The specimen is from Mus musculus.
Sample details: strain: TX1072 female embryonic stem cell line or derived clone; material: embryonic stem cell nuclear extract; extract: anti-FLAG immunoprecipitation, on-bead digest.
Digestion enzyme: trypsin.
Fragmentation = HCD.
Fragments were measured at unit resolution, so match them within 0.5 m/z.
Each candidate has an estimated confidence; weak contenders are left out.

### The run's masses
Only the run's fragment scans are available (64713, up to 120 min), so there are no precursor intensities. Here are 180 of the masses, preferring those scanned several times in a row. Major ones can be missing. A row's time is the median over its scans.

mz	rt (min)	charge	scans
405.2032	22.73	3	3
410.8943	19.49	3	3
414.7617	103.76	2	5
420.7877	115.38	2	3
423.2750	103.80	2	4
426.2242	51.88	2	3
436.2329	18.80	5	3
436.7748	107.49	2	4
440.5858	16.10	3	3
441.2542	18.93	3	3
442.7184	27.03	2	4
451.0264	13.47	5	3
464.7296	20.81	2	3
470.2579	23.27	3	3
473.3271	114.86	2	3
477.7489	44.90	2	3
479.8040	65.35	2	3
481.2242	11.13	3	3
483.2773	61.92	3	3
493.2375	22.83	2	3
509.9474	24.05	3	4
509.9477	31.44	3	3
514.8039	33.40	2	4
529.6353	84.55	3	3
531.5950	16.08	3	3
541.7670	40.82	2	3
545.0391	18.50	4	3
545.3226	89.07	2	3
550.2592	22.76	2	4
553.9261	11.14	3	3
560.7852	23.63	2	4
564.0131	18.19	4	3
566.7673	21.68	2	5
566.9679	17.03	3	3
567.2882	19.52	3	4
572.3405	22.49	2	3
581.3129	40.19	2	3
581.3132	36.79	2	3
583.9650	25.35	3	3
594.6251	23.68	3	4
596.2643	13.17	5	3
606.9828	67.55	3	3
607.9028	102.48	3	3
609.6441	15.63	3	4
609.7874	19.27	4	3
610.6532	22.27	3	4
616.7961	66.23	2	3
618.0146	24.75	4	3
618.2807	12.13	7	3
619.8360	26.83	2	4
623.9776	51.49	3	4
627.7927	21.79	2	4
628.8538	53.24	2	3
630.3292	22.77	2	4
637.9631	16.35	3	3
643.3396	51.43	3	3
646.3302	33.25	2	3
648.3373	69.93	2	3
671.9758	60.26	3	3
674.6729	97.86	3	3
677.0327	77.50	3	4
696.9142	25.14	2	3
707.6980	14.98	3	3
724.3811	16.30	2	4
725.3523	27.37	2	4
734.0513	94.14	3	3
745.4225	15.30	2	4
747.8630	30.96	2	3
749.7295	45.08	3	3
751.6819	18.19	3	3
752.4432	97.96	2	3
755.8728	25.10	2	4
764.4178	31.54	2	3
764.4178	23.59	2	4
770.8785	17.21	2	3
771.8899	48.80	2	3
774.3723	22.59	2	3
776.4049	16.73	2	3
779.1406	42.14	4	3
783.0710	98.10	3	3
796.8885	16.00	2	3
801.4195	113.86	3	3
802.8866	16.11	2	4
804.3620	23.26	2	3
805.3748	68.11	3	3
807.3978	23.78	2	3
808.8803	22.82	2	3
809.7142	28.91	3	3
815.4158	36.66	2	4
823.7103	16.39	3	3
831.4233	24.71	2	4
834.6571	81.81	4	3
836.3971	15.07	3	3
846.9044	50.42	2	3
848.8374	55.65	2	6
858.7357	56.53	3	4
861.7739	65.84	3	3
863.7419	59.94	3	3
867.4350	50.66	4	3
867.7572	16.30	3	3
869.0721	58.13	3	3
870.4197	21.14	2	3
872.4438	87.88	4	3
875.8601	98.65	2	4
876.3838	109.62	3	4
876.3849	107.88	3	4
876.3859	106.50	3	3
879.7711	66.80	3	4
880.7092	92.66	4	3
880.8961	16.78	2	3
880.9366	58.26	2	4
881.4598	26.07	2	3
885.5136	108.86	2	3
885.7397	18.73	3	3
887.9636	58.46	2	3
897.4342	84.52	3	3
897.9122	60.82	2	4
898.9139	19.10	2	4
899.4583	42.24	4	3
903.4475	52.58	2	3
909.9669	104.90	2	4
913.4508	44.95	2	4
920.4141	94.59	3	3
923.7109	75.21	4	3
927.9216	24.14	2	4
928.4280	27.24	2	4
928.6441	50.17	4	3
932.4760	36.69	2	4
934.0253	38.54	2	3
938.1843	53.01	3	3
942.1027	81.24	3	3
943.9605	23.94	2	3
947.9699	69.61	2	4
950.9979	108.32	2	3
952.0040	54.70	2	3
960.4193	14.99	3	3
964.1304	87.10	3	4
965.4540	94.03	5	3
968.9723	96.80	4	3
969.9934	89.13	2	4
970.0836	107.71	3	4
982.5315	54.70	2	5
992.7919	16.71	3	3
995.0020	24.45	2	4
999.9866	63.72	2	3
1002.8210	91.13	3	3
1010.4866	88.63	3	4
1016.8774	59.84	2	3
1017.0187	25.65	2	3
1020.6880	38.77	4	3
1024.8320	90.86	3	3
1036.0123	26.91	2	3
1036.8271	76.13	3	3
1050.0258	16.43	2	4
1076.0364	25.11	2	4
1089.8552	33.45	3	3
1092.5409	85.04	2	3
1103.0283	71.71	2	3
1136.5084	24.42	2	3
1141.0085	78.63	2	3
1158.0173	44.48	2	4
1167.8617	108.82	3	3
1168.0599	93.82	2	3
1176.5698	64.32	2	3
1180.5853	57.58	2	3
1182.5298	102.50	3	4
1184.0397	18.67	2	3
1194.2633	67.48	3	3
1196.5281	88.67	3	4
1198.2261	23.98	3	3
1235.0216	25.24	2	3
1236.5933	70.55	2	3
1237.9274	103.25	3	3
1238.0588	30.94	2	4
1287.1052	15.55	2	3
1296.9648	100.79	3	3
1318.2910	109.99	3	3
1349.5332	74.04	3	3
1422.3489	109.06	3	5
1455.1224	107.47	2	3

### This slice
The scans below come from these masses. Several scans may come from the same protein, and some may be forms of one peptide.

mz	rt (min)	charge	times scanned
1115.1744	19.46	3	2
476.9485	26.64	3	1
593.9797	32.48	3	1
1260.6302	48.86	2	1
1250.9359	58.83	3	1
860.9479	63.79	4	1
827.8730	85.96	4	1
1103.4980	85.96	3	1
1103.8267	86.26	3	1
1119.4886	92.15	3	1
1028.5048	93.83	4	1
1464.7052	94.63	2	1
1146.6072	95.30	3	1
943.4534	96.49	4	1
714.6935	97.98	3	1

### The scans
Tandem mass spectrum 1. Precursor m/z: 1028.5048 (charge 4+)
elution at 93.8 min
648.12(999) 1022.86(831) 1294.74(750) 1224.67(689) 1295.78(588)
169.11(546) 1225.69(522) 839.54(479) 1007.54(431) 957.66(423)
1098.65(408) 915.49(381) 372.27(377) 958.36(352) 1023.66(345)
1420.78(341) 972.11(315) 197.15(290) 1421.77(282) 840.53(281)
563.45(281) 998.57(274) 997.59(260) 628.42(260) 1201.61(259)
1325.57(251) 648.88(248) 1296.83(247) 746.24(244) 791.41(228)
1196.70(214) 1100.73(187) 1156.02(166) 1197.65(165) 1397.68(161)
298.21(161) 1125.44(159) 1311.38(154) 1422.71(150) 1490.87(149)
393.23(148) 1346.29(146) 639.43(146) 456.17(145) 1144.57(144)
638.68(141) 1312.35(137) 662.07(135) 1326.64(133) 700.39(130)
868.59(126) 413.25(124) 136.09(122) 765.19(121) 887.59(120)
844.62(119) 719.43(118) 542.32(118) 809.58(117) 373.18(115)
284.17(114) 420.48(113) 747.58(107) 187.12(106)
Top hit: unknown

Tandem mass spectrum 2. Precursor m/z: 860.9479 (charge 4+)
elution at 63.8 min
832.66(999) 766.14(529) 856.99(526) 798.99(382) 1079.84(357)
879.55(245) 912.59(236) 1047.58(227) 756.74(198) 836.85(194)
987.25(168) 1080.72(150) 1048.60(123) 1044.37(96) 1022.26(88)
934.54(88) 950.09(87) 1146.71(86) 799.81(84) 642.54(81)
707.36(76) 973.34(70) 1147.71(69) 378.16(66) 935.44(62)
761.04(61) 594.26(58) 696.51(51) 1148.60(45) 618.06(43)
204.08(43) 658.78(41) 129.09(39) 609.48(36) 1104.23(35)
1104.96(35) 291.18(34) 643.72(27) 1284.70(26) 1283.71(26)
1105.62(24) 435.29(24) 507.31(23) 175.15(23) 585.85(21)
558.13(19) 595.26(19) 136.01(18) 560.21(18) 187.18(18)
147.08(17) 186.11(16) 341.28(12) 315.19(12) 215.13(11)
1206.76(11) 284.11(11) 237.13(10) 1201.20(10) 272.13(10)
Top hit: DYRPVHYFRPVVAATAENAHVLQVLSESSGK
Chance of being right: 99%
Runners-up: -
Protein: G patch domain-containing protein 1 (Gpatch1, Q9DBM1)
Peak labels:
832.66(999)(?) 766.14(529)(?) 856.99(526)(?) 798.99(382)(b21^3+) 1079.84(357)(b19^2+)
879.55(245)(b23^3+) 912.59(236)(?) 1047.58(227)(y10) 756.74(198)(?) 836.85(194)(b14^2+ or b22^3+)
987.25(168)(b17^2+) 1080.72(150)(?) 1048.60(123)(y10 isotope) 1044.37(96)(b18^2+) 1022.26(88)(b27^3+)
934.54(88)(y9) 950.09(87)(b25^3+) 1146.71(86)(y11) 799.81(84)(?) 642.54(81)(y12^2+)
707.36(76)(y7) 973.34(70)(?) 1147.71(69)(y11 isotope) 378.16(66)(y4) 935.44(62)(y9 isotope)
761.04(61)(?) 594.26(58)(y6) 696.51(51)(?) 1148.60(45)(?) 618.06(43)(b9^2+)
204.08(43)(y2) 658.78(41)(?) 129.09(39)(y1-18) 609.48(36)(?) 1104.23(35)(y22^2+)
1104.96(35)(?) 291.18(34)(y3) 643.72(27)(?) 1284.70(26)(y12 isotope) 1283.71(26)(y12)
1105.62(24)(?) 435.29(24)(b3) 507.31(23)(y5) 175.15(23)(?) 585.85(21)(?)
558.13(19)(?) 595.26(19)(y6 isotope) 136.01(18)(?) 560.21(18)(?) 187.18(18)(?)
147.08(17)(y1) 186.11(16)(?) 341.28(12)(?) 315.19(12)(?) 215.13(11)(?)
1206.76(11)(?) 284.11(11)(?) 237.13(10)(?) 1201.20(10)(?) 272.13(10)(?)

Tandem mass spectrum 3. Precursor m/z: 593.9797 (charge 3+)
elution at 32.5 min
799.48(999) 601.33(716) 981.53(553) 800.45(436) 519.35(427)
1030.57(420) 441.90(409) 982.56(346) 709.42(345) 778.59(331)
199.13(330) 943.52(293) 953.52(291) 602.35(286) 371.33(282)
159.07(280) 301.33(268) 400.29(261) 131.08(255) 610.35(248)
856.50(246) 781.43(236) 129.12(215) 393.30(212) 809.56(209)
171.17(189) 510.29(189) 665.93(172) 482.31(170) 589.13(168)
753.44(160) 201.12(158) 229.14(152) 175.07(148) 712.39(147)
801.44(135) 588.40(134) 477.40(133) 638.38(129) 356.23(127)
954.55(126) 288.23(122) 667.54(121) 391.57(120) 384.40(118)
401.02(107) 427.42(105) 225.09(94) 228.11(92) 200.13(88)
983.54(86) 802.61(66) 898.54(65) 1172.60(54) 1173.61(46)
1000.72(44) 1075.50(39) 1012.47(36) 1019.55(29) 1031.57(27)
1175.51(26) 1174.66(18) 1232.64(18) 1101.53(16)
Top hit: VEDSRTPPVPTPSEIR
Chance of being right: 99%
Runners-up: -
Protein: Nucleolar protein 1 (Nop2, E9QN31)
Peak labels:
799.48(999)(y7) 601.33(716)(y5) 981.53(553)(b9) 800.45(436)(y7 isotope) 519.35(427)(?)
1030.57(420)(?) 441.90(409)(b8^2+) 982.56(346)(b9 isotope) 709.42(345)(?) 778.59(331)(?)
199.13(330)(?) 943.52(293)(?) 953.52(291)(?) 602.35(286)(y5 isotope) 371.33(282)(?)
159.07(280)(?) 301.33(268)(y5^2+) 400.29(261)(y3-17 or y7^2+) 131.08(255)(?) 610.35(248)(?)
856.50(246)(?) 781.43(236)(y7-18) 129.12(215)(?) 393.30(212)(b7^2+) 809.56(209)(?)
171.17(189)(?) 510.29(189)(?) 665.93(172)(?) 482.31(170)(b9-18^2+) 589.13(168)(?)
753.44(160)(?) 201.12(158)(a2) 229.14(152)(b2) 175.07(148)(y1) 712.39(147)(?)
801.44(135)(?) 588.40(134)(?) 477.40(133)(?) 638.38(129)(?) 356.23(127)(?)
954.55(126)(?) 288.23(122)(y2) 667.54(121)(?) 391.57(120)(?) 384.40(118)(?)
401.02(107)(?) 427.42(105)(?) 225.09(94)(?) 228.11(92)(?) 200.13(88)(?)
983.54(86)(?) 802.61(66)(?) 898.54(65)(y8) 1172.60(54)(?) 1173.61(46)(?)
1000.72(44)(?) 1075.50(39)(y10-17) 1012.47(36)(?) 1019.55(29)(?) 1031.57(27)(?)
1175.51(26)(?) 1174.66(18)(?) 1232.64(18)(?) 1101.53(16)(?)

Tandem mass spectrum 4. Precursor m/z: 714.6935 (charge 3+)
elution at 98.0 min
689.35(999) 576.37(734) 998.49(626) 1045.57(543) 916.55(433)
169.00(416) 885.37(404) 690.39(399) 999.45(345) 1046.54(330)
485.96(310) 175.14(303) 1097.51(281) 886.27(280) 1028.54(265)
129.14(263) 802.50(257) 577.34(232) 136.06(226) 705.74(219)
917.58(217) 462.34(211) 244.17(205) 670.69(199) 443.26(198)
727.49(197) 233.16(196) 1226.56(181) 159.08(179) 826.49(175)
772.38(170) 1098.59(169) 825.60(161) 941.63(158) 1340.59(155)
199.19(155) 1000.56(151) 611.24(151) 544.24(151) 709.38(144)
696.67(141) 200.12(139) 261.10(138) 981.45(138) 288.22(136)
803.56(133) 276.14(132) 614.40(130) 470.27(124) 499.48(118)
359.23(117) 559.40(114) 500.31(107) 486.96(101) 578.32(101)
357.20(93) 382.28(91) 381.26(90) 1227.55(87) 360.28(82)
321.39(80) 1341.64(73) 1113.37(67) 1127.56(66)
Top hit: IFEDHENLVENLLNWTR
Chance of being right: 99%
Runners-up: -
Protein: Ras association (RalGDS/AF-6) and pleckstrin homology domains 1 (Raph1, F2Z3U3)
Peak labels:
689.35(999)(y5) 576.37(734)(y4) 998.49(626)(b8) 1045.57(543)(y8) 916.55(433)(y7)
169.00(416)(?) 885.37(404)(b7) 690.39(399)(y5 isotope) 999.45(345)(b8 isotope) 1046.54(330)(y8 isotope)
485.96(310)(?) 175.14(303)(y1) 1097.51(281)(b9) 886.27(280)(b7 isotope) 1028.54(265)(y8-17)
129.14(263)(?) 802.50(257)(y6) 577.34(232)(y4 isotope) 136.06(226)(?) 705.74(219)(?)
917.58(217)(y7 isotope) 462.34(211)(y3) 244.17(205)(?) 670.69(199)(?) 443.26(198)(b7^2+)
727.49(197)(b12^2+) 233.16(196)(a2) 1226.56(181)(b10) 159.08(179)(immonium W) 826.49(175)(?)
772.38(170)(?) 1098.59(169)(b9 isotope) 825.60(161)(?) 941.63(158)(y15^2+) 1340.59(155)(b11)
199.19(155)(?) 1000.56(151)(?) 611.24(151)(?) 544.24(151)(?) 709.38(144)(?)
696.67(141)(?) 200.12(139)(?) 261.10(138)(b2) 981.45(138)(b8-17) 288.22(136)(?)
803.56(133)(y6 isotope) 276.14(132)(y2) 614.40(130)(?) 470.27(124)(?) 499.48(118)(?)
359.23(117)(?) 559.40(114)(?) 500.31(107)(?) 486.96(101)(?) 578.32(101)(?)
357.20(93)(?) 382.28(91)(?) 381.26(90)(?) 1227.55(87)(b10 isotope) 360.28(82)(?)
321.39(80)(?) 1341.64(73)(b11 isotope) 1113.37(67)(?) 1127.56(66)(y9-17)

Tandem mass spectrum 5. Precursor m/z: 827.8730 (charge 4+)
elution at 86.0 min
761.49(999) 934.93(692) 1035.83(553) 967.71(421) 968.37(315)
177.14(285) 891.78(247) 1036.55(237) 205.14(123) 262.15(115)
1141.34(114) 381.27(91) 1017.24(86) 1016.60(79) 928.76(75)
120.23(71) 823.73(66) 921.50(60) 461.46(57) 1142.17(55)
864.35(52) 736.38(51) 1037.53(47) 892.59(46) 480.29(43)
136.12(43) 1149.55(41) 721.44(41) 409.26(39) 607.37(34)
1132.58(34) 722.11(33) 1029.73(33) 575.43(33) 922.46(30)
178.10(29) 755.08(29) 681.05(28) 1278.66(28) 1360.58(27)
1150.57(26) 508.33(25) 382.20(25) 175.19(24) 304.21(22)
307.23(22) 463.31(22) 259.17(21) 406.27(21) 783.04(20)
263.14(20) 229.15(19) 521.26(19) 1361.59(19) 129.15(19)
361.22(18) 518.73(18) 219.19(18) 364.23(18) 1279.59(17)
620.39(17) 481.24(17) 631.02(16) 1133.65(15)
Top hit: GFGFVEFEDPRDADDAVYELDGKELCSER
Chance of being right: 99%
Runners-up: -
Protein: Serine/arginine-rich splicing factor 5 (Srsf5, O35326)
Peak labels:
761.49(999)(y20^3+) 934.93(692)(?) 1035.83(553)(y27^3+) 967.71(421)(y25^3+) 968.37(315)(?)
177.14(285)(a2) 891.78(247)(y23^3+) 1036.55(237)(y9) 205.14(123)(b2) 262.15(115)(b3)
1141.34(114)(y20^2+) 381.27(91)(a4) 1017.24(86)(?) 1016.60(79)(?) 928.76(75)(?)
120.23(71)(immonium F) 823.73(66)(?) 921.50(60)(?) 461.46(57)(y8^2+) 1142.17(55)(?)
864.35(52)(?) 736.38(51)(y6) 1037.53(47)(y9 isotope) 892.59(46)(?) 480.29(43)(a5)
136.12(43)(immonium Y) 1149.55(41)(y10) 721.44(41)(y12^2+) 409.26(39)(b4) 607.37(34)(y5)
1132.58(34)(?) 722.11(33)(?) 1029.73(33)(?) 575.43(33)(y10^2+) 922.46(30)(?)
178.10(29)(?) 755.08(29)(?) 681.05(28)(?) 1278.66(28)(y11) 1360.58(27)(?)
1150.57(26)(y10 isotope) 508.33(25)(b5) 382.20(25)(?) 175.19(24)(y1) 304.21(22)(y2)
307.23(22)(?) 463.31(22)(?) 259.17(21)(?) 406.27(21)(?) 783.04(20)(b14-18^2+)
263.14(20)(?) 229.15(19)(?) 521.26(19)(?) 1361.59(19)(?) 129.15(19)(?)
361.22(18)(?) 518.73(18)(?) 219.19(18)(?) 364.23(18)(?) 1279.59(17)(y11 isotope)
620.39(17)(?) 481.24(17)(?) 631.02(16)(?) 1133.65(15)(?)

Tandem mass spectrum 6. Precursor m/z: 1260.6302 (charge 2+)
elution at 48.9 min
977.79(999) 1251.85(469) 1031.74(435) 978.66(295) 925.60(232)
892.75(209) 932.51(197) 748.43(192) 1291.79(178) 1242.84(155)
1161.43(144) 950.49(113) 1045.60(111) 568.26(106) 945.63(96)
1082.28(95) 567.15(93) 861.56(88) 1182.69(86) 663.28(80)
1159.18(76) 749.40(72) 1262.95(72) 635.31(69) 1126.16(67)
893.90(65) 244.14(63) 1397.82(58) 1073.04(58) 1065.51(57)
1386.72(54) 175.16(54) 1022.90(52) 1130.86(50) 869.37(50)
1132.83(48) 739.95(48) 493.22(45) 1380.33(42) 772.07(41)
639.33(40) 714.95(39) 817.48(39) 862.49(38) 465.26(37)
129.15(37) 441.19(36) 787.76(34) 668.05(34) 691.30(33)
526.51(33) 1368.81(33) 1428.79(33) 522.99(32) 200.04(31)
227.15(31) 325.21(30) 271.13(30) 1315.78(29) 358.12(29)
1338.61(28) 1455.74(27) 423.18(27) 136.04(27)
Top hit: AQASTPDLGHSSWHLALGGGTVTTR
Chance of being right: 99%
Runners-up: -
Protein: G patch domain-containing protein 1 (Gpatch1, Q9DBM1)
Peak labels:
977.79(999)(?) 1251.85(469)(parent-18^2+) 1031.74(435)(y20^2+) 978.66(295)(?) 925.60(232)(y18^2+)
892.75(209)(?) 932.51(197)(y10) 748.43(192)(y8) 1291.79(178)(?) 1242.84(155)(?)
1161.43(144)(y23^2+) 950.49(113)(a10) 1045.60(111)(y11) 568.26(106)(?) 945.63(96)(?)
1082.28(95)(y21^2+) 567.15(93)(?) 861.56(88)(y9) 1182.69(86)(y12) 663.28(80)(?)
1159.18(76)(?) 749.40(72)(y8 isotope) 1262.95(72)(?) 635.31(69)(?) 1126.16(67)(?)
893.90(65)(?) 244.14(63)(?) 1397.82(58)(?) 1073.04(58)(?) 1065.51(57)(b11)
1386.72(54)(?) 175.16(54)(y1) 1022.90(52)(?) 1130.86(50)(?) 869.37(50)(?)
1132.83(48)(?) 739.95(48)(?) 493.22(45)(?) 1380.33(42)(?) 772.07(41)(y15^2+)
639.33(40)(?) 714.95(39)(?) 817.48(39)(?) 862.49(38)(y9 isotope) 465.26(37)(?)
129.15(37)(?) 441.19(36)(b5-18) 787.76(34)(?) 668.05(34)(?) 691.30(33)(y7)
526.51(33)(?) 1368.81(33)(y13) 1428.79(33)(?) 522.99(32)(?) 200.04(31)(b2)
227.15(31)(?) 325.21(30)(?) 271.13(30)(b3) 1315.78(29)(?) 358.12(29)(b4)
1338.61(28)(b13) 1455.74(27)(y14) 423.18(27)(?) 136.04(27)(?)

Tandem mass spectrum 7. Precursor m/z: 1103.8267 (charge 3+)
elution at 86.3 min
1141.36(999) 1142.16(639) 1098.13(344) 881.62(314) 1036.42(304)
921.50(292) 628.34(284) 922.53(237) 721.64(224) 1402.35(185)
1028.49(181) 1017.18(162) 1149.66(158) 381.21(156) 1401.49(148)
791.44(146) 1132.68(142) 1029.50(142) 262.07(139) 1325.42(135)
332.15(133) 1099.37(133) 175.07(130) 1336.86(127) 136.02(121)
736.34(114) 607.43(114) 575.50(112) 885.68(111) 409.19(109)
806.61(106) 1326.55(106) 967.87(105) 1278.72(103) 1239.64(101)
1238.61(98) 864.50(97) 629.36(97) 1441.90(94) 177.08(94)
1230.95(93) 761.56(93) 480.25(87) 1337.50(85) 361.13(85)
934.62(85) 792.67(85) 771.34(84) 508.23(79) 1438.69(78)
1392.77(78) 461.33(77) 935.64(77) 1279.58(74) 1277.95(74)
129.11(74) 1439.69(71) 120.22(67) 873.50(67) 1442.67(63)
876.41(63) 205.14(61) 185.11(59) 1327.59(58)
Top hit: GFGFVEFEDPRDADDAVYELDGKELCSER isolated at M+1
Chance of being right: 65%
Runners-up: GFGFVEFEDPR(cit)DADDAVYELDGKELCSER (prob. 15%)
Either deamidation, or the instrument picked a heavier isotope.
Protein: Serine/arginine-rich splicing factor 5 (Srsf5, O35326), if the peptide is right
Peak labels (best match):
1141.36(999)(y20^2+) 1142.16(639)(?) 1098.13(344)(?) 881.62(314)(?) 1036.42(304)(y9)
921.50(292)(y8 or y16^2+) 628.34(284)(?) 922.53(237)(?) 721.64(224)(y12^2+) 1402.35(185)(?)
1028.49(181)(b9) 1017.18(162)(?) 1149.66(158)(y10) 381.21(156)(a4) 1401.49(148)(y24^2+)
791.44(146)(?) 1132.68(142)(?) 1029.50(142)(b9 isotope) 262.07(139)(b3) 1325.42(135)(?)
332.15(133)(?) 1099.37(133)(?) 175.07(130)(y1) 1336.86(127)(y23^2+) 136.02(121)(immonium Y)
736.34(114)(y6) 607.43(114)(y5) 575.50(112)(y10^2+) 885.68(111)(?) 409.19(109)(b4)
806.61(106)(y14^2+) 1326.55(106)(?) 967.87(105)(?) 1278.72(103)(y11) 1239.64(101)(?)
1238.61(98)(?) 864.50(97)(y7) 629.36(97)(?) 1441.90(94)(y12 or y25-18^2+) 177.08(94)(a2)
1230.95(93)(?) 761.56(93)(?) 480.25(87)(a5) 1337.50(85)(?) 361.13(85)(?)
934.62(85)(b17^2+ or y24^3+) 792.67(85)(?) 771.34(84)(?) 508.23(79)(b5) 1438.69(78)(?)
1392.77(78)(?) 461.33(77)(y8^2+) 935.64(77)(?) 1279.58(74)(y11 isotope) 1277.95(74)(b23-18^2+)
129.11(74)(?) 1439.69(71)(?) 120.22(67)(immonium F) 873.50(67)(?) 1442.67(63)(?)
876.41(63)(?) 205.14(61)(b2) 185.11(59)(?) 1327.59(58)(?)

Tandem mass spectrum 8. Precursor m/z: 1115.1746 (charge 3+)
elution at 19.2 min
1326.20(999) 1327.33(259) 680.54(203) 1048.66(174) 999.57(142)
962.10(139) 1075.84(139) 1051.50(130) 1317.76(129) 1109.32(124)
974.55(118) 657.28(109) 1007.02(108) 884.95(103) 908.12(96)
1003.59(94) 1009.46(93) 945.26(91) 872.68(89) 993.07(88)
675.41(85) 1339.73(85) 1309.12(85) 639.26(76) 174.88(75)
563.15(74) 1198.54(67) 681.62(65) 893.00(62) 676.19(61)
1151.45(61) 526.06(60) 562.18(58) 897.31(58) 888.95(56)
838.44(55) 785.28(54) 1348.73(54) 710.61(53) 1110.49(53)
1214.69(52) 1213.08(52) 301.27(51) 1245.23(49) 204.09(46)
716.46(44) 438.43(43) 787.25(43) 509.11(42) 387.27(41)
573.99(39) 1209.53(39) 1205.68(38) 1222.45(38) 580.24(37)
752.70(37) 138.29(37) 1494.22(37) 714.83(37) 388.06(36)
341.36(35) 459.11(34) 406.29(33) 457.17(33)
Top hit: SGSSSSSIPESQSNHSNQ(deam)SDSGVSDTLPTGHIR
Chance of being right: 25%
Runners-up: SGSSSSSIPESQSNHSN(deam)QSDSGVSDTLPTGHIR (prob. 25%); SGSSSSSIPESQ(deam)SNHSNQSDSGVSDTLPTGHIR (prob. 15%); SGSSSSSIPESQSN(deam)HSNQSDSGVSDTLPTGHIR (prob. 10%)
Same sequence; the site is what is uncertain.
Protein: Ras association (RalGDS/AF-6) and pleckstrin homology domains 1 (Raph1, F2Z3U3), if the peptide is right
Peak labels (best match):
1326.20(999)(y25^2+) 1327.33(259)(?) 680.54(203)(y6) 1048.66(174)(?) 999.57(142)(?)
962.10(139)(?) 1075.84(139)(?) 1051.50(130)(?) 1317.76(129)(?) 1109.32(124)(parent-18^3+)
974.55(118)(?) 657.28(109)(?) 1007.02(108)(?) 884.95(103)(?) 908.12(96)(?)
1003.59(94)(?) 1009.46(93)(y9) 945.26(91)(b19^2+ or y27-18^3+) 872.68(89)(?) 993.07(88)(?)
675.41(85)(b8-18) 1339.73(85)(y13) 1309.12(85)(?) 639.26(76)(?) 174.88(75)(?)
563.15(74)(?) 1198.54(67)(?) 681.62(65)(y6 isotope) 893.00(62)(?) 676.19(61)(?)
1151.45(61)(?) 526.06(60)(?) 562.18(58)(b7-18) 897.31(58)(?) 888.95(56)(?)
838.44(55)(?) 785.28(54)(?) 1348.73(54)(?) 710.61(53)(?) 1110.49(53)(?)
1214.69(52)(?) 1213.08(52)(y23^2+) 301.27(51)(?) 1245.23(49)(?) 204.09(46)(a3)
716.46(44)(?) 438.43(43)(?) 787.25(43)(?) 509.11(42)(?) 387.27(41)(?)
573.99(39)(?) 1209.53(39)(?) 1205.68(38)(?) 1222.45(38)(?) 580.24(37)(b7)
752.70(37)(?) 138.29(37)(?) 1494.22(37)(?) 714.83(37)(?) 388.06(36)(?)
341.36(35)(?) 459.11(34)(?) 406.29(33)(b5) 457.17(33)(?)

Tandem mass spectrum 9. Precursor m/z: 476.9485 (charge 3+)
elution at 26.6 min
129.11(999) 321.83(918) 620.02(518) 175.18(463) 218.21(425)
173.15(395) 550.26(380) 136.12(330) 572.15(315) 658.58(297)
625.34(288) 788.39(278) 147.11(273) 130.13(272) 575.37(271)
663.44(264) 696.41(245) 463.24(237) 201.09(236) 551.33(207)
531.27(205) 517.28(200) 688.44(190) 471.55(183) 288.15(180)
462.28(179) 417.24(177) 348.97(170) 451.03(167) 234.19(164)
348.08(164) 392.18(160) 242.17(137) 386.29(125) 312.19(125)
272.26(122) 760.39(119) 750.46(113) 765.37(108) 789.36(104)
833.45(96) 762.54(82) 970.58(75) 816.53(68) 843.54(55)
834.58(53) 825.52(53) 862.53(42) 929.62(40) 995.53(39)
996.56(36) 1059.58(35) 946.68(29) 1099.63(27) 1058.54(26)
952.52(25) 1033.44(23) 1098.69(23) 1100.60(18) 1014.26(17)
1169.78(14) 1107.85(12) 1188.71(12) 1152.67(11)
Top hit: LKEEIKILEDAK
Chance of being right: 99%
Runners-up: -
Protein: Non-SMC condensin I complex, subunit G (Ncapg, E9PWG6)
Peak labels:
129.11(999)(y1-18) 321.83(918)(?) 620.02(518)(?) 175.18(463)(?) 218.21(425)(y2)
173.15(395)(?) 550.26(380)(?) 136.12(330)(?) 572.15(315)(?) 658.58(297)(y11^2+)
625.34(288)(?) 788.39(278)(?) 147.11(273)(y1) 130.13(272)(?) 575.37(271)(y5)
663.44(264)(?) 696.41(245)(?) 463.24(237)(?) 201.09(236)(y2-17) 551.33(207)(?)
531.27(205)(?) 517.28(200)(?) 688.44(190)(y6) 471.55(183)(?) 288.15(180)(y5^2+)
462.28(179)(y4) 417.24(177)(?) 348.97(170)(?) 451.03(167)(?) 234.19(164)(?)
348.08(164)(?) 392.18(160)(?) 242.17(137)(b2) 386.29(125)(?) 312.19(125)(?)
272.26(122)(?) 760.39(119)(?) 750.46(113)(?) 765.37(108)(?) 789.36(104)(?)
833.45(96)(?) 762.54(82)(?) 970.58(75)(?) 816.53(68)(y7) 843.54(55)(?)
834.58(53)(?) 825.52(53)(?) 862.53(42)(?) 929.62(40)(y8) 995.53(39)(?)
996.56(36)(?) 1059.58(35)(?) 946.68(29)(?) 1099.63(27)(?) 1058.54(26)(y9)
952.52(25)(?) 1033.44(23)(?) 1098.69(23)(?) 1100.60(18)(?) 1014.26(17)(?)
1169.78(14)(?) 1107.85(12)(?) 1188.71(12)(?) 1152.67(11)(?)

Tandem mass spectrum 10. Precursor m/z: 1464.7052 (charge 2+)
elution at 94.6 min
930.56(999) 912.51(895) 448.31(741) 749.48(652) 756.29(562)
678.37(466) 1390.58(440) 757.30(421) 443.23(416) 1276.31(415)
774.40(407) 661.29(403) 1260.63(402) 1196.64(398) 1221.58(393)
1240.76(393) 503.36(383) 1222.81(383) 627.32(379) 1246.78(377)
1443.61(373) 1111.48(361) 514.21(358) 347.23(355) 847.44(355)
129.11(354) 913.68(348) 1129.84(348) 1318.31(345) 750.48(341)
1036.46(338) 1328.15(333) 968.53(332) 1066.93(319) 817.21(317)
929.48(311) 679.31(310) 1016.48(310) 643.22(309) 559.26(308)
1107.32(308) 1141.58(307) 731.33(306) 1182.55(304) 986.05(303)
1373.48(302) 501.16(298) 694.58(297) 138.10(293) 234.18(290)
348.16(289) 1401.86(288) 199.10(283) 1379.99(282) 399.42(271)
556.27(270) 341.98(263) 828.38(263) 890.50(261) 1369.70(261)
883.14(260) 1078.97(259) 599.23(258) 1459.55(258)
Top hit: LGISGQAFGVGALEEEDDDIYATETLSK
Chance of being right: 90%
Runners-up: -
Protein: G patch domain-containing protein 1 (Gpatch1, Q9DBM1)
Peak labels:
930.56(999)(b10) 912.51(895)(y8) 448.31(741)(y4) 749.48(652)(y7) 756.29(562)(?)
678.37(466)(y6) 1390.58(440)(?) 757.30(421)(?) 443.23(416)(?) 1276.31(415)(?)
774.40(407)(b8) 661.29(403)(?) 1260.63(402)(?) 1196.64(398)(?) 1221.58(393)(?)
1240.76(393)(?) 503.36(383)(?) 1222.81(383)(?) 627.32(379)(b7) 1246.78(377)(?)
1443.61(373)(?) 1111.48(361)(?) 514.21(358)(?) 347.23(355)(y3) 847.44(355)(?)
129.11(354)(y1-18) 913.68(348)(y8 isotope) 1129.84(348)(?) 1318.31(345)(?) 750.48(341)(y7 isotope)
1036.46(338)(?) 1328.15(333)(?) 968.53(332)(?) 1066.93(319)(?) 817.21(317)(?)
929.48(311)(?) 679.31(310)(?) 1016.48(310)(?) 643.22(309)(?) 559.26(308)(?)
1107.32(308)(?) 1141.58(307)(?) 731.33(306)(?) 1182.55(304)(?) 986.05(303)(?)
1373.48(302)(?) 501.16(298)(?) 694.58(297)(?) 138.10(293)(?) 234.18(290)(y2)
348.16(289)(?) 1401.86(288)(?) 199.10(283)(?) 1379.99(282)(y26^2+) 399.42(271)(?)
556.27(270)(b6) 341.98(263)(?) 828.38(263)(?) 890.50(261)(?) 1369.70(261)(?)
883.14(260)(?) 1078.97(259)(?) 599.23(258)(a7) 1459.55(258)(?)

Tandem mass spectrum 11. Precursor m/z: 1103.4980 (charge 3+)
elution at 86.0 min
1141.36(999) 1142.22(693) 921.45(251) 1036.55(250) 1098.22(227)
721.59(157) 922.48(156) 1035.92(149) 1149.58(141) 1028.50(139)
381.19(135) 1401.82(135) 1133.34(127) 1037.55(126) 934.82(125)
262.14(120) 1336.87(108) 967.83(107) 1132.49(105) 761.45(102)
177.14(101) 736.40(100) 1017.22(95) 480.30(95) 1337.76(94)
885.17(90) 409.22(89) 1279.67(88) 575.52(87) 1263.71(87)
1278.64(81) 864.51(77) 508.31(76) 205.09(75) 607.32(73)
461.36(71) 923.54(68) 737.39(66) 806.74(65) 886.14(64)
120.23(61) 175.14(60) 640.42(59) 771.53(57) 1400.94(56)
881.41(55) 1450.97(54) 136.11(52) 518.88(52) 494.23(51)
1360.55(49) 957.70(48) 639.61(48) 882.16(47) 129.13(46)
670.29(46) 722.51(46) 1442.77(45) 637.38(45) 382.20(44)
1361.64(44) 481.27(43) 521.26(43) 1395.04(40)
Same neutral mass as scan 5, in a different charge state and at about the same time. The peaks in common include scan 5's y8^2+, y9, y10, y10^2+, y11, y12^2+, y20^2+ and y20^3+.
Top hit: GFGFVEFEDPRDADDAVYELDGKELCSER
Chance of being right: 99%
Runners-up: -
Protein: Serine/arginine-rich splicing factor 5 (Srsf5, O35326)
Peak labels:
1141.36(999)(y20^2+) 1142.22(693)(?) 921.45(251)(y8) 1036.55(250)(y9) 1098.22(227)(?)
721.59(157)(y12^2+) 922.48(156)(y8 isotope) 1035.92(149)(?) 1149.58(141)(y10) 1028.50(139)(b9)
381.19(135)(a4) 1401.82(135)(?) 1133.34(127)(?) 1037.55(126)(y9 isotope) 934.82(125)(b17^2+ or y24^3+)
262.14(120)(b3) 1336.87(108)(y23^2+) 967.83(107)(?) 1132.49(105)(?) 761.45(102)(y20^3+)
177.14(101)(a2) 736.40(100)(y6) 1017.22(95)(?) 480.30(95)(a5) 1337.76(94)(?)
885.17(90)(b16^2+) 409.22(89)(b4) 1279.67(88)(?) 575.52(87)(y10^2+) 1263.71(87)(?)
1278.64(81)(y11) 864.51(77)(y7) 508.31(76)(b5) 205.09(75)(b2) 607.32(73)(y5)
461.36(71)(y8^2+) 923.54(68)(?) 737.39(66)(?) 806.74(65)(?) 886.14(64)(?)
120.23(61)(immonium F) 175.14(60)(y1) 640.42(59)(?) 771.53(57)(?) 1400.94(56)(?)
881.41(55)(?) 1450.97(54)(?) 136.11(52)(immonium Y) 518.88(52)(y9^2+) 494.23(51)(y4)
1360.55(49)(?) 957.70(48)(?) 639.61(48)(?) 882.16(47)(?) 129.13(46)(?)
670.29(46)(?) 722.51(46)(?) 1442.77(45)(?) 637.38(45)(b6) 382.20(44)(?)
1361.64(44)(?) 481.27(43)(?) 521.26(43)(?) 1395.04(40)(?)

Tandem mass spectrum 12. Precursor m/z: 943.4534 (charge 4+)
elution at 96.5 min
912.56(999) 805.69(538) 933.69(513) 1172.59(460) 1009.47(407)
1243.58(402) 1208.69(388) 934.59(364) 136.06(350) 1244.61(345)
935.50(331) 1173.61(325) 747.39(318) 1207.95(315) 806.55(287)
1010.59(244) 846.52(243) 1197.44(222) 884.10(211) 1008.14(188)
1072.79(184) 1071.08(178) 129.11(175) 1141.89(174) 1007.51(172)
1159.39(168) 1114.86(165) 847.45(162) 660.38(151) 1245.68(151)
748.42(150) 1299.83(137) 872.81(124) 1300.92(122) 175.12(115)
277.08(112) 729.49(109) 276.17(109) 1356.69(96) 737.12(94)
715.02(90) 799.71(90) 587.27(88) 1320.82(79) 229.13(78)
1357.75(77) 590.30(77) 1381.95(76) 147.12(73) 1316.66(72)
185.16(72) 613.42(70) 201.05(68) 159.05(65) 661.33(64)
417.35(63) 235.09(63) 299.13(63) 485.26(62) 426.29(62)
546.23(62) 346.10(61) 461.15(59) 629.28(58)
Top hit: none found

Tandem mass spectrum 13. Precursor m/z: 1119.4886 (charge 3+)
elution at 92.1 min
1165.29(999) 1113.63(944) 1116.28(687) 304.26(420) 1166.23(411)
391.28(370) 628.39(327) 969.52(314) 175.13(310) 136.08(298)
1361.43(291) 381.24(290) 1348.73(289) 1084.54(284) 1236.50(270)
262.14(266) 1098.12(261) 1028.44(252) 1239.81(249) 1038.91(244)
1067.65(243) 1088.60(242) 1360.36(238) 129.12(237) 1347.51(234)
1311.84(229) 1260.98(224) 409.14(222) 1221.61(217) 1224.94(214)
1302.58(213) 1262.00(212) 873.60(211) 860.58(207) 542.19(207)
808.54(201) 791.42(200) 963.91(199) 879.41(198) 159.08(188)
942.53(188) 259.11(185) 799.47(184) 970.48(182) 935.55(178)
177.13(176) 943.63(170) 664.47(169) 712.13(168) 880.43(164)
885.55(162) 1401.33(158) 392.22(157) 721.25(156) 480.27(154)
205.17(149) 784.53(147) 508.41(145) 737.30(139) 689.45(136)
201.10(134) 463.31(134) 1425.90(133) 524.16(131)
Against scan 11, this peptide measures about 47.97 Da heavier. Shared peaks include scan 11's b2, b3, b4, b5, b9 and y1. Moved by the same mass, divided by the ion's charge: scan 11's y4 to 542.19, y8 to 969.52, y9 to 1084.54, y20^2+ to 1165.29.
Top hit: GFGFVEFEDPRDADDAVYELDGKELC(triox)SER
Chance of being right: 90%
Runners-up: -
Protein: Serine/arginine-rich splicing factor 5 (Srsf5, O35326)
Peak labels:
1165.29(999)(y20^2+) 1113.63(944)(parent-18^3+) 1116.28(687)(y19^2+) 304.26(420)(y2) 1166.23(411)(?)
391.28(370)(y3) 628.39(327)(?) 969.52(314)(y8) 175.13(310)(y1) 136.08(298)(immonium Y)
1361.43(291)(?) 381.24(290)(a4) 1348.73(289)(?) 1084.54(284)(y9) 1236.50(270)(?)
262.14(266)(b3) 1098.12(261)(?) 1028.44(252)(b9) 1239.81(249)(?) 1038.91(244)(y18^2+)
1067.65(243)(?) 1088.60(242)(?) 1360.36(238)(?) 129.12(237)(?) 1347.51(234)(?)
1311.84(229)(?) 1260.98(224)(?) 409.14(222)(b4) 1221.61(217)(?) 1224.94(214)(?)
1302.58(213)(?) 1262.00(212)(?) 873.60(211)(?) 860.58(207)(?) 542.19(207)(y4)
808.54(201)(?) 791.42(200)(?) 963.91(199)(?) 879.41(198)(?) 159.08(188)(?)
942.53(188)(?) 259.11(185)(?) 799.47(184)(?) 970.48(182)(y8 isotope) 935.55(178)(?)
177.13(176)(a2) 943.63(170)(?) 664.47(169)(?) 712.13(168)(?) 880.43(164)(?)
885.55(162)(?) 1401.33(158)(?) 392.22(157)(?) 721.25(156)(?) 480.27(154)(?)
205.17(149)(b2) 784.53(147)(b7 or y6) 508.41(145)(b5) 737.30(139)(?) 689.45(136)(?)
201.10(134)(?) 463.31(134)(?) 1425.90(133)(?) 524.16(131)(?)

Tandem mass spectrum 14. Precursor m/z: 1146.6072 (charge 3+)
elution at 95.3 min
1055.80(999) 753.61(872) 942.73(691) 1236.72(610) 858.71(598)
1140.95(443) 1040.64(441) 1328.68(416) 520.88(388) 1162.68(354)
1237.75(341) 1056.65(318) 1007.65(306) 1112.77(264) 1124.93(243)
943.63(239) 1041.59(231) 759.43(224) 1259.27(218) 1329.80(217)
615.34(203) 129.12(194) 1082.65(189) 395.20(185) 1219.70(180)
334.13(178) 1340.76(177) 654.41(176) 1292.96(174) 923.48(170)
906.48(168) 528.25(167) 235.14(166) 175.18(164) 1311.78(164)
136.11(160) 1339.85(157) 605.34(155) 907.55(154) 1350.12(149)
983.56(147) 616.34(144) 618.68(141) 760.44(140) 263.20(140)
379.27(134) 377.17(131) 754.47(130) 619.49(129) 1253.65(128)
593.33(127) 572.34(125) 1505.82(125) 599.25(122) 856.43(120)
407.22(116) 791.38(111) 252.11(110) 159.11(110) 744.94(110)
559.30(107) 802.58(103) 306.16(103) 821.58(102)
Top hit: DKYSVFNFLTLPEPAPLPTAPVPSEKAPQQR
Chance of being right: 98%
Runners-up: -
Protein: G patch domain-containing protein 1 (Gpatch1, Q9DBM1)
Peak labels:
1055.80(999)(y20^2+) 753.61(872)(y14^2+) 942.73(691)(y18^2+) 1236.72(610)(y11) 858.71(598)(y16^2+)
1140.95(443)(parent-18^3+) 1040.64(441)(y9) 1328.68(416)(b11) 520.88(388)(y9^2+) 1162.68(354)(y22^2+)
1237.75(341)(y11 isotope) 1056.65(318)(?) 1007.65(306)(?) 1112.77(264)(?) 1124.93(243)(?)
943.63(239)(?) 1041.59(231)(y9 isotope) 759.43(224)(?) 1259.27(218)(?) 1329.80(217)(b11 isotope)
615.34(203)(?) 129.12(194)(?) 1082.65(189)(?) 395.20(185)(?) 1219.70(180)(?)
334.13(178)(?) 1340.76(177)(?) 654.41(176)(y12^2+) 1292.96(174)(y24^2+) 923.48(170)(?)
906.48(168)(?) 528.25(167)(y4) 235.14(166)(?) 175.18(164)(y1) 1311.78(164)(b11-17)
136.11(160)(immonium Y) 1339.85(157)(?) 605.34(155)(?) 907.55(154)(?) 1350.12(149)(y25^2+)
983.56(147)(b8-18) 616.34(144)(?) 618.68(141)(?) 760.44(140)(?) 263.20(140)(?)
379.27(134)(a3) 377.17(131)(?) 754.47(130)(?) 619.49(129)(?) 1253.65(128)(?)
593.33(127)(b5) 572.34(125)(?) 1505.82(125)(y14) 599.25(122)(y5) 856.43(120)(y7)
407.22(116)(b3) 791.38(111)(?) 252.11(110)(?) 159.11(110)(?) 744.94(110)(?)
559.30(107)(?) 802.58(103)(?) 306.16(103)(?) 821.58(102)(?)

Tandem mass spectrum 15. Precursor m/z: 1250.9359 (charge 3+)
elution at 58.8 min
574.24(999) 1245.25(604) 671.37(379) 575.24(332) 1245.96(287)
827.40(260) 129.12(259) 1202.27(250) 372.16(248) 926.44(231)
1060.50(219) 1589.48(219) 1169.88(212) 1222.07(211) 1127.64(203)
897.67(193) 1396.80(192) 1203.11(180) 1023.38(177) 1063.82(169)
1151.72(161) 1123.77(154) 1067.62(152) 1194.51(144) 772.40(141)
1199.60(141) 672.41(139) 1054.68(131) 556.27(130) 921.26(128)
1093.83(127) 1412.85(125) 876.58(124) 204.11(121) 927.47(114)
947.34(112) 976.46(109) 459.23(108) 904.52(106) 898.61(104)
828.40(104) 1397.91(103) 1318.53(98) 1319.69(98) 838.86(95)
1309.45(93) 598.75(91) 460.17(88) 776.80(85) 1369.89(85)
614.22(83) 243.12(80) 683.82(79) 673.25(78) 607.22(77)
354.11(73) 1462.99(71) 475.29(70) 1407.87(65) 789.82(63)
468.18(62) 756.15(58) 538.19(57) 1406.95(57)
Top hit: GGKESDPGVVTQDVNTTTAVLQNENEYMTPVRDGK isolated at M+1
Chance of being right: 35%
Runners-up: GGKESDPGVVTQDVNTTTAVLQ(deam)NENEYMTPVRDGK (prob. 10%); GGKESDPGVVTQDVNTTTAVLQNENEYMTPVR(cit)DGK (prob. 5%)
Protein: Non-SMC condensin I complex, subunit G (Ncapg, E9PWG6), if the peptide is right
Peak labels (best match):
574.24(999)(b6 or y5) 1245.25(604)(?) 671.37(379)(y6) 575.24(332)(?) 1245.96(287)(?)
827.40(260)(b9) 129.12(259)(y1-18) 1202.27(250)(?) 372.16(248)(b4) 926.44(231)(b10)
1060.50(219)(?) 1589.48(219)(?) 1169.88(212)(y32^3+) 1222.07(211)(?) 1127.64(203)(?)
897.67(193)(y15^2+) 1396.80(192)(?) 1203.11(180)(?) 1023.38(177)(?) 1063.82(169)(?)
1151.72(161)(?) 1123.77(154)(?) 1067.62(152)(?) 1194.51(144)(?) 772.40(141)(y7)
1199.60(141)(?) 672.41(139)(y6 isotope) 1054.68(131)(?) 556.27(130)(b6-18 or y5-18) 921.26(128)(?)
1093.83(127)(?) 1412.85(125)(y25^2+) 876.58(124)(?) 204.11(121)(y2) 927.47(114)(b10 isotope)
947.34(112)(?) 976.46(109)(?) 459.23(108)(b5) 904.52(106)(?) 898.61(104)(?)
828.40(104)(b9 isotope) 1397.91(103)(?) 1318.53(98)(?) 1319.69(98)(?) 838.86(95)(?)
1309.45(93)(?) 598.75(91)(?) 460.17(88)(?) 776.80(85)(y13^2+) 1369.89(85)(?)
614.22(83)(?) 243.12(80)(b3) 683.82(79)(?) 673.25(78)(?) 607.22(77)(?)
354.11(73)(b4-18) 1462.99(71)(?) 475.29(70)(y4) 1407.87(65)(?) 789.82(63)(?)
468.18(62)(?) 756.15(58)(?) 538.19(57)(?) 1406.95(57)(?)

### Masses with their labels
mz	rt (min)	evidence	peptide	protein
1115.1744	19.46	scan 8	SGSSSSSIPESQSNHSNQ(deam)SDSGVSDTLPTGHIR (only a guess)	Raph1, if the peptide is right
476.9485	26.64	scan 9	LKEEIKILEDAK	Ncapg
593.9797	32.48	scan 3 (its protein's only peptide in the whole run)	VEDSRTPPVPTPSEIR	Nop2 (rests on one peptide)
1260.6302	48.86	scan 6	AQASTPDLGHSSWHLALGGGTVTTR	Gpatch1
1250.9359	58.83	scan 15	GGKESDPGVVTQDVNTTTAVLQNENEYMTPVRDGK isolated at M+1 (only a guess)	Ncapg, if the peptide is right
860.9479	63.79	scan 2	DYRPVHYFRPVVAATAENAHVLQVLSESSGK	Gpatch1
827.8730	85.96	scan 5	GFGFVEFEDPRDADDAVYELDGKELCSER	Srsf5
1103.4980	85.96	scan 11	GFGFVEFEDPRDADDAVYELDGKELCSER	Srsf5
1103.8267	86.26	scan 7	GFGFVEFEDPRDADDAVYELDGKELCSER isolated at M+1 (uncertain)	Srsf5, if the peptide is right
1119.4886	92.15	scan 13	GFGFVEFEDPRDADDAVYELDGKELC(triox)SER	Srsf5
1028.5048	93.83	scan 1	unknown	-
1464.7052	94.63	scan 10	LGISGQAFGVGALEEEDDDIYATETLSK	Gpatch1
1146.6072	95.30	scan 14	DKYSVFNFLTLPEPAPLPTAPVPSEKAPQQR	Gpatch1
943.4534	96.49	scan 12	unknown	-
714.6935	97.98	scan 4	IFEDHENLVENLLNWTR	Raph1

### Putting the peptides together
- Scans 2, 6, 10 and 14: 4 peptides of G patch domain-containing protein 1 (Gpatch1, Q9DBM1). These scans cover residues 280-307, 371-401, 475-499 and 643-673 of its 930 residues.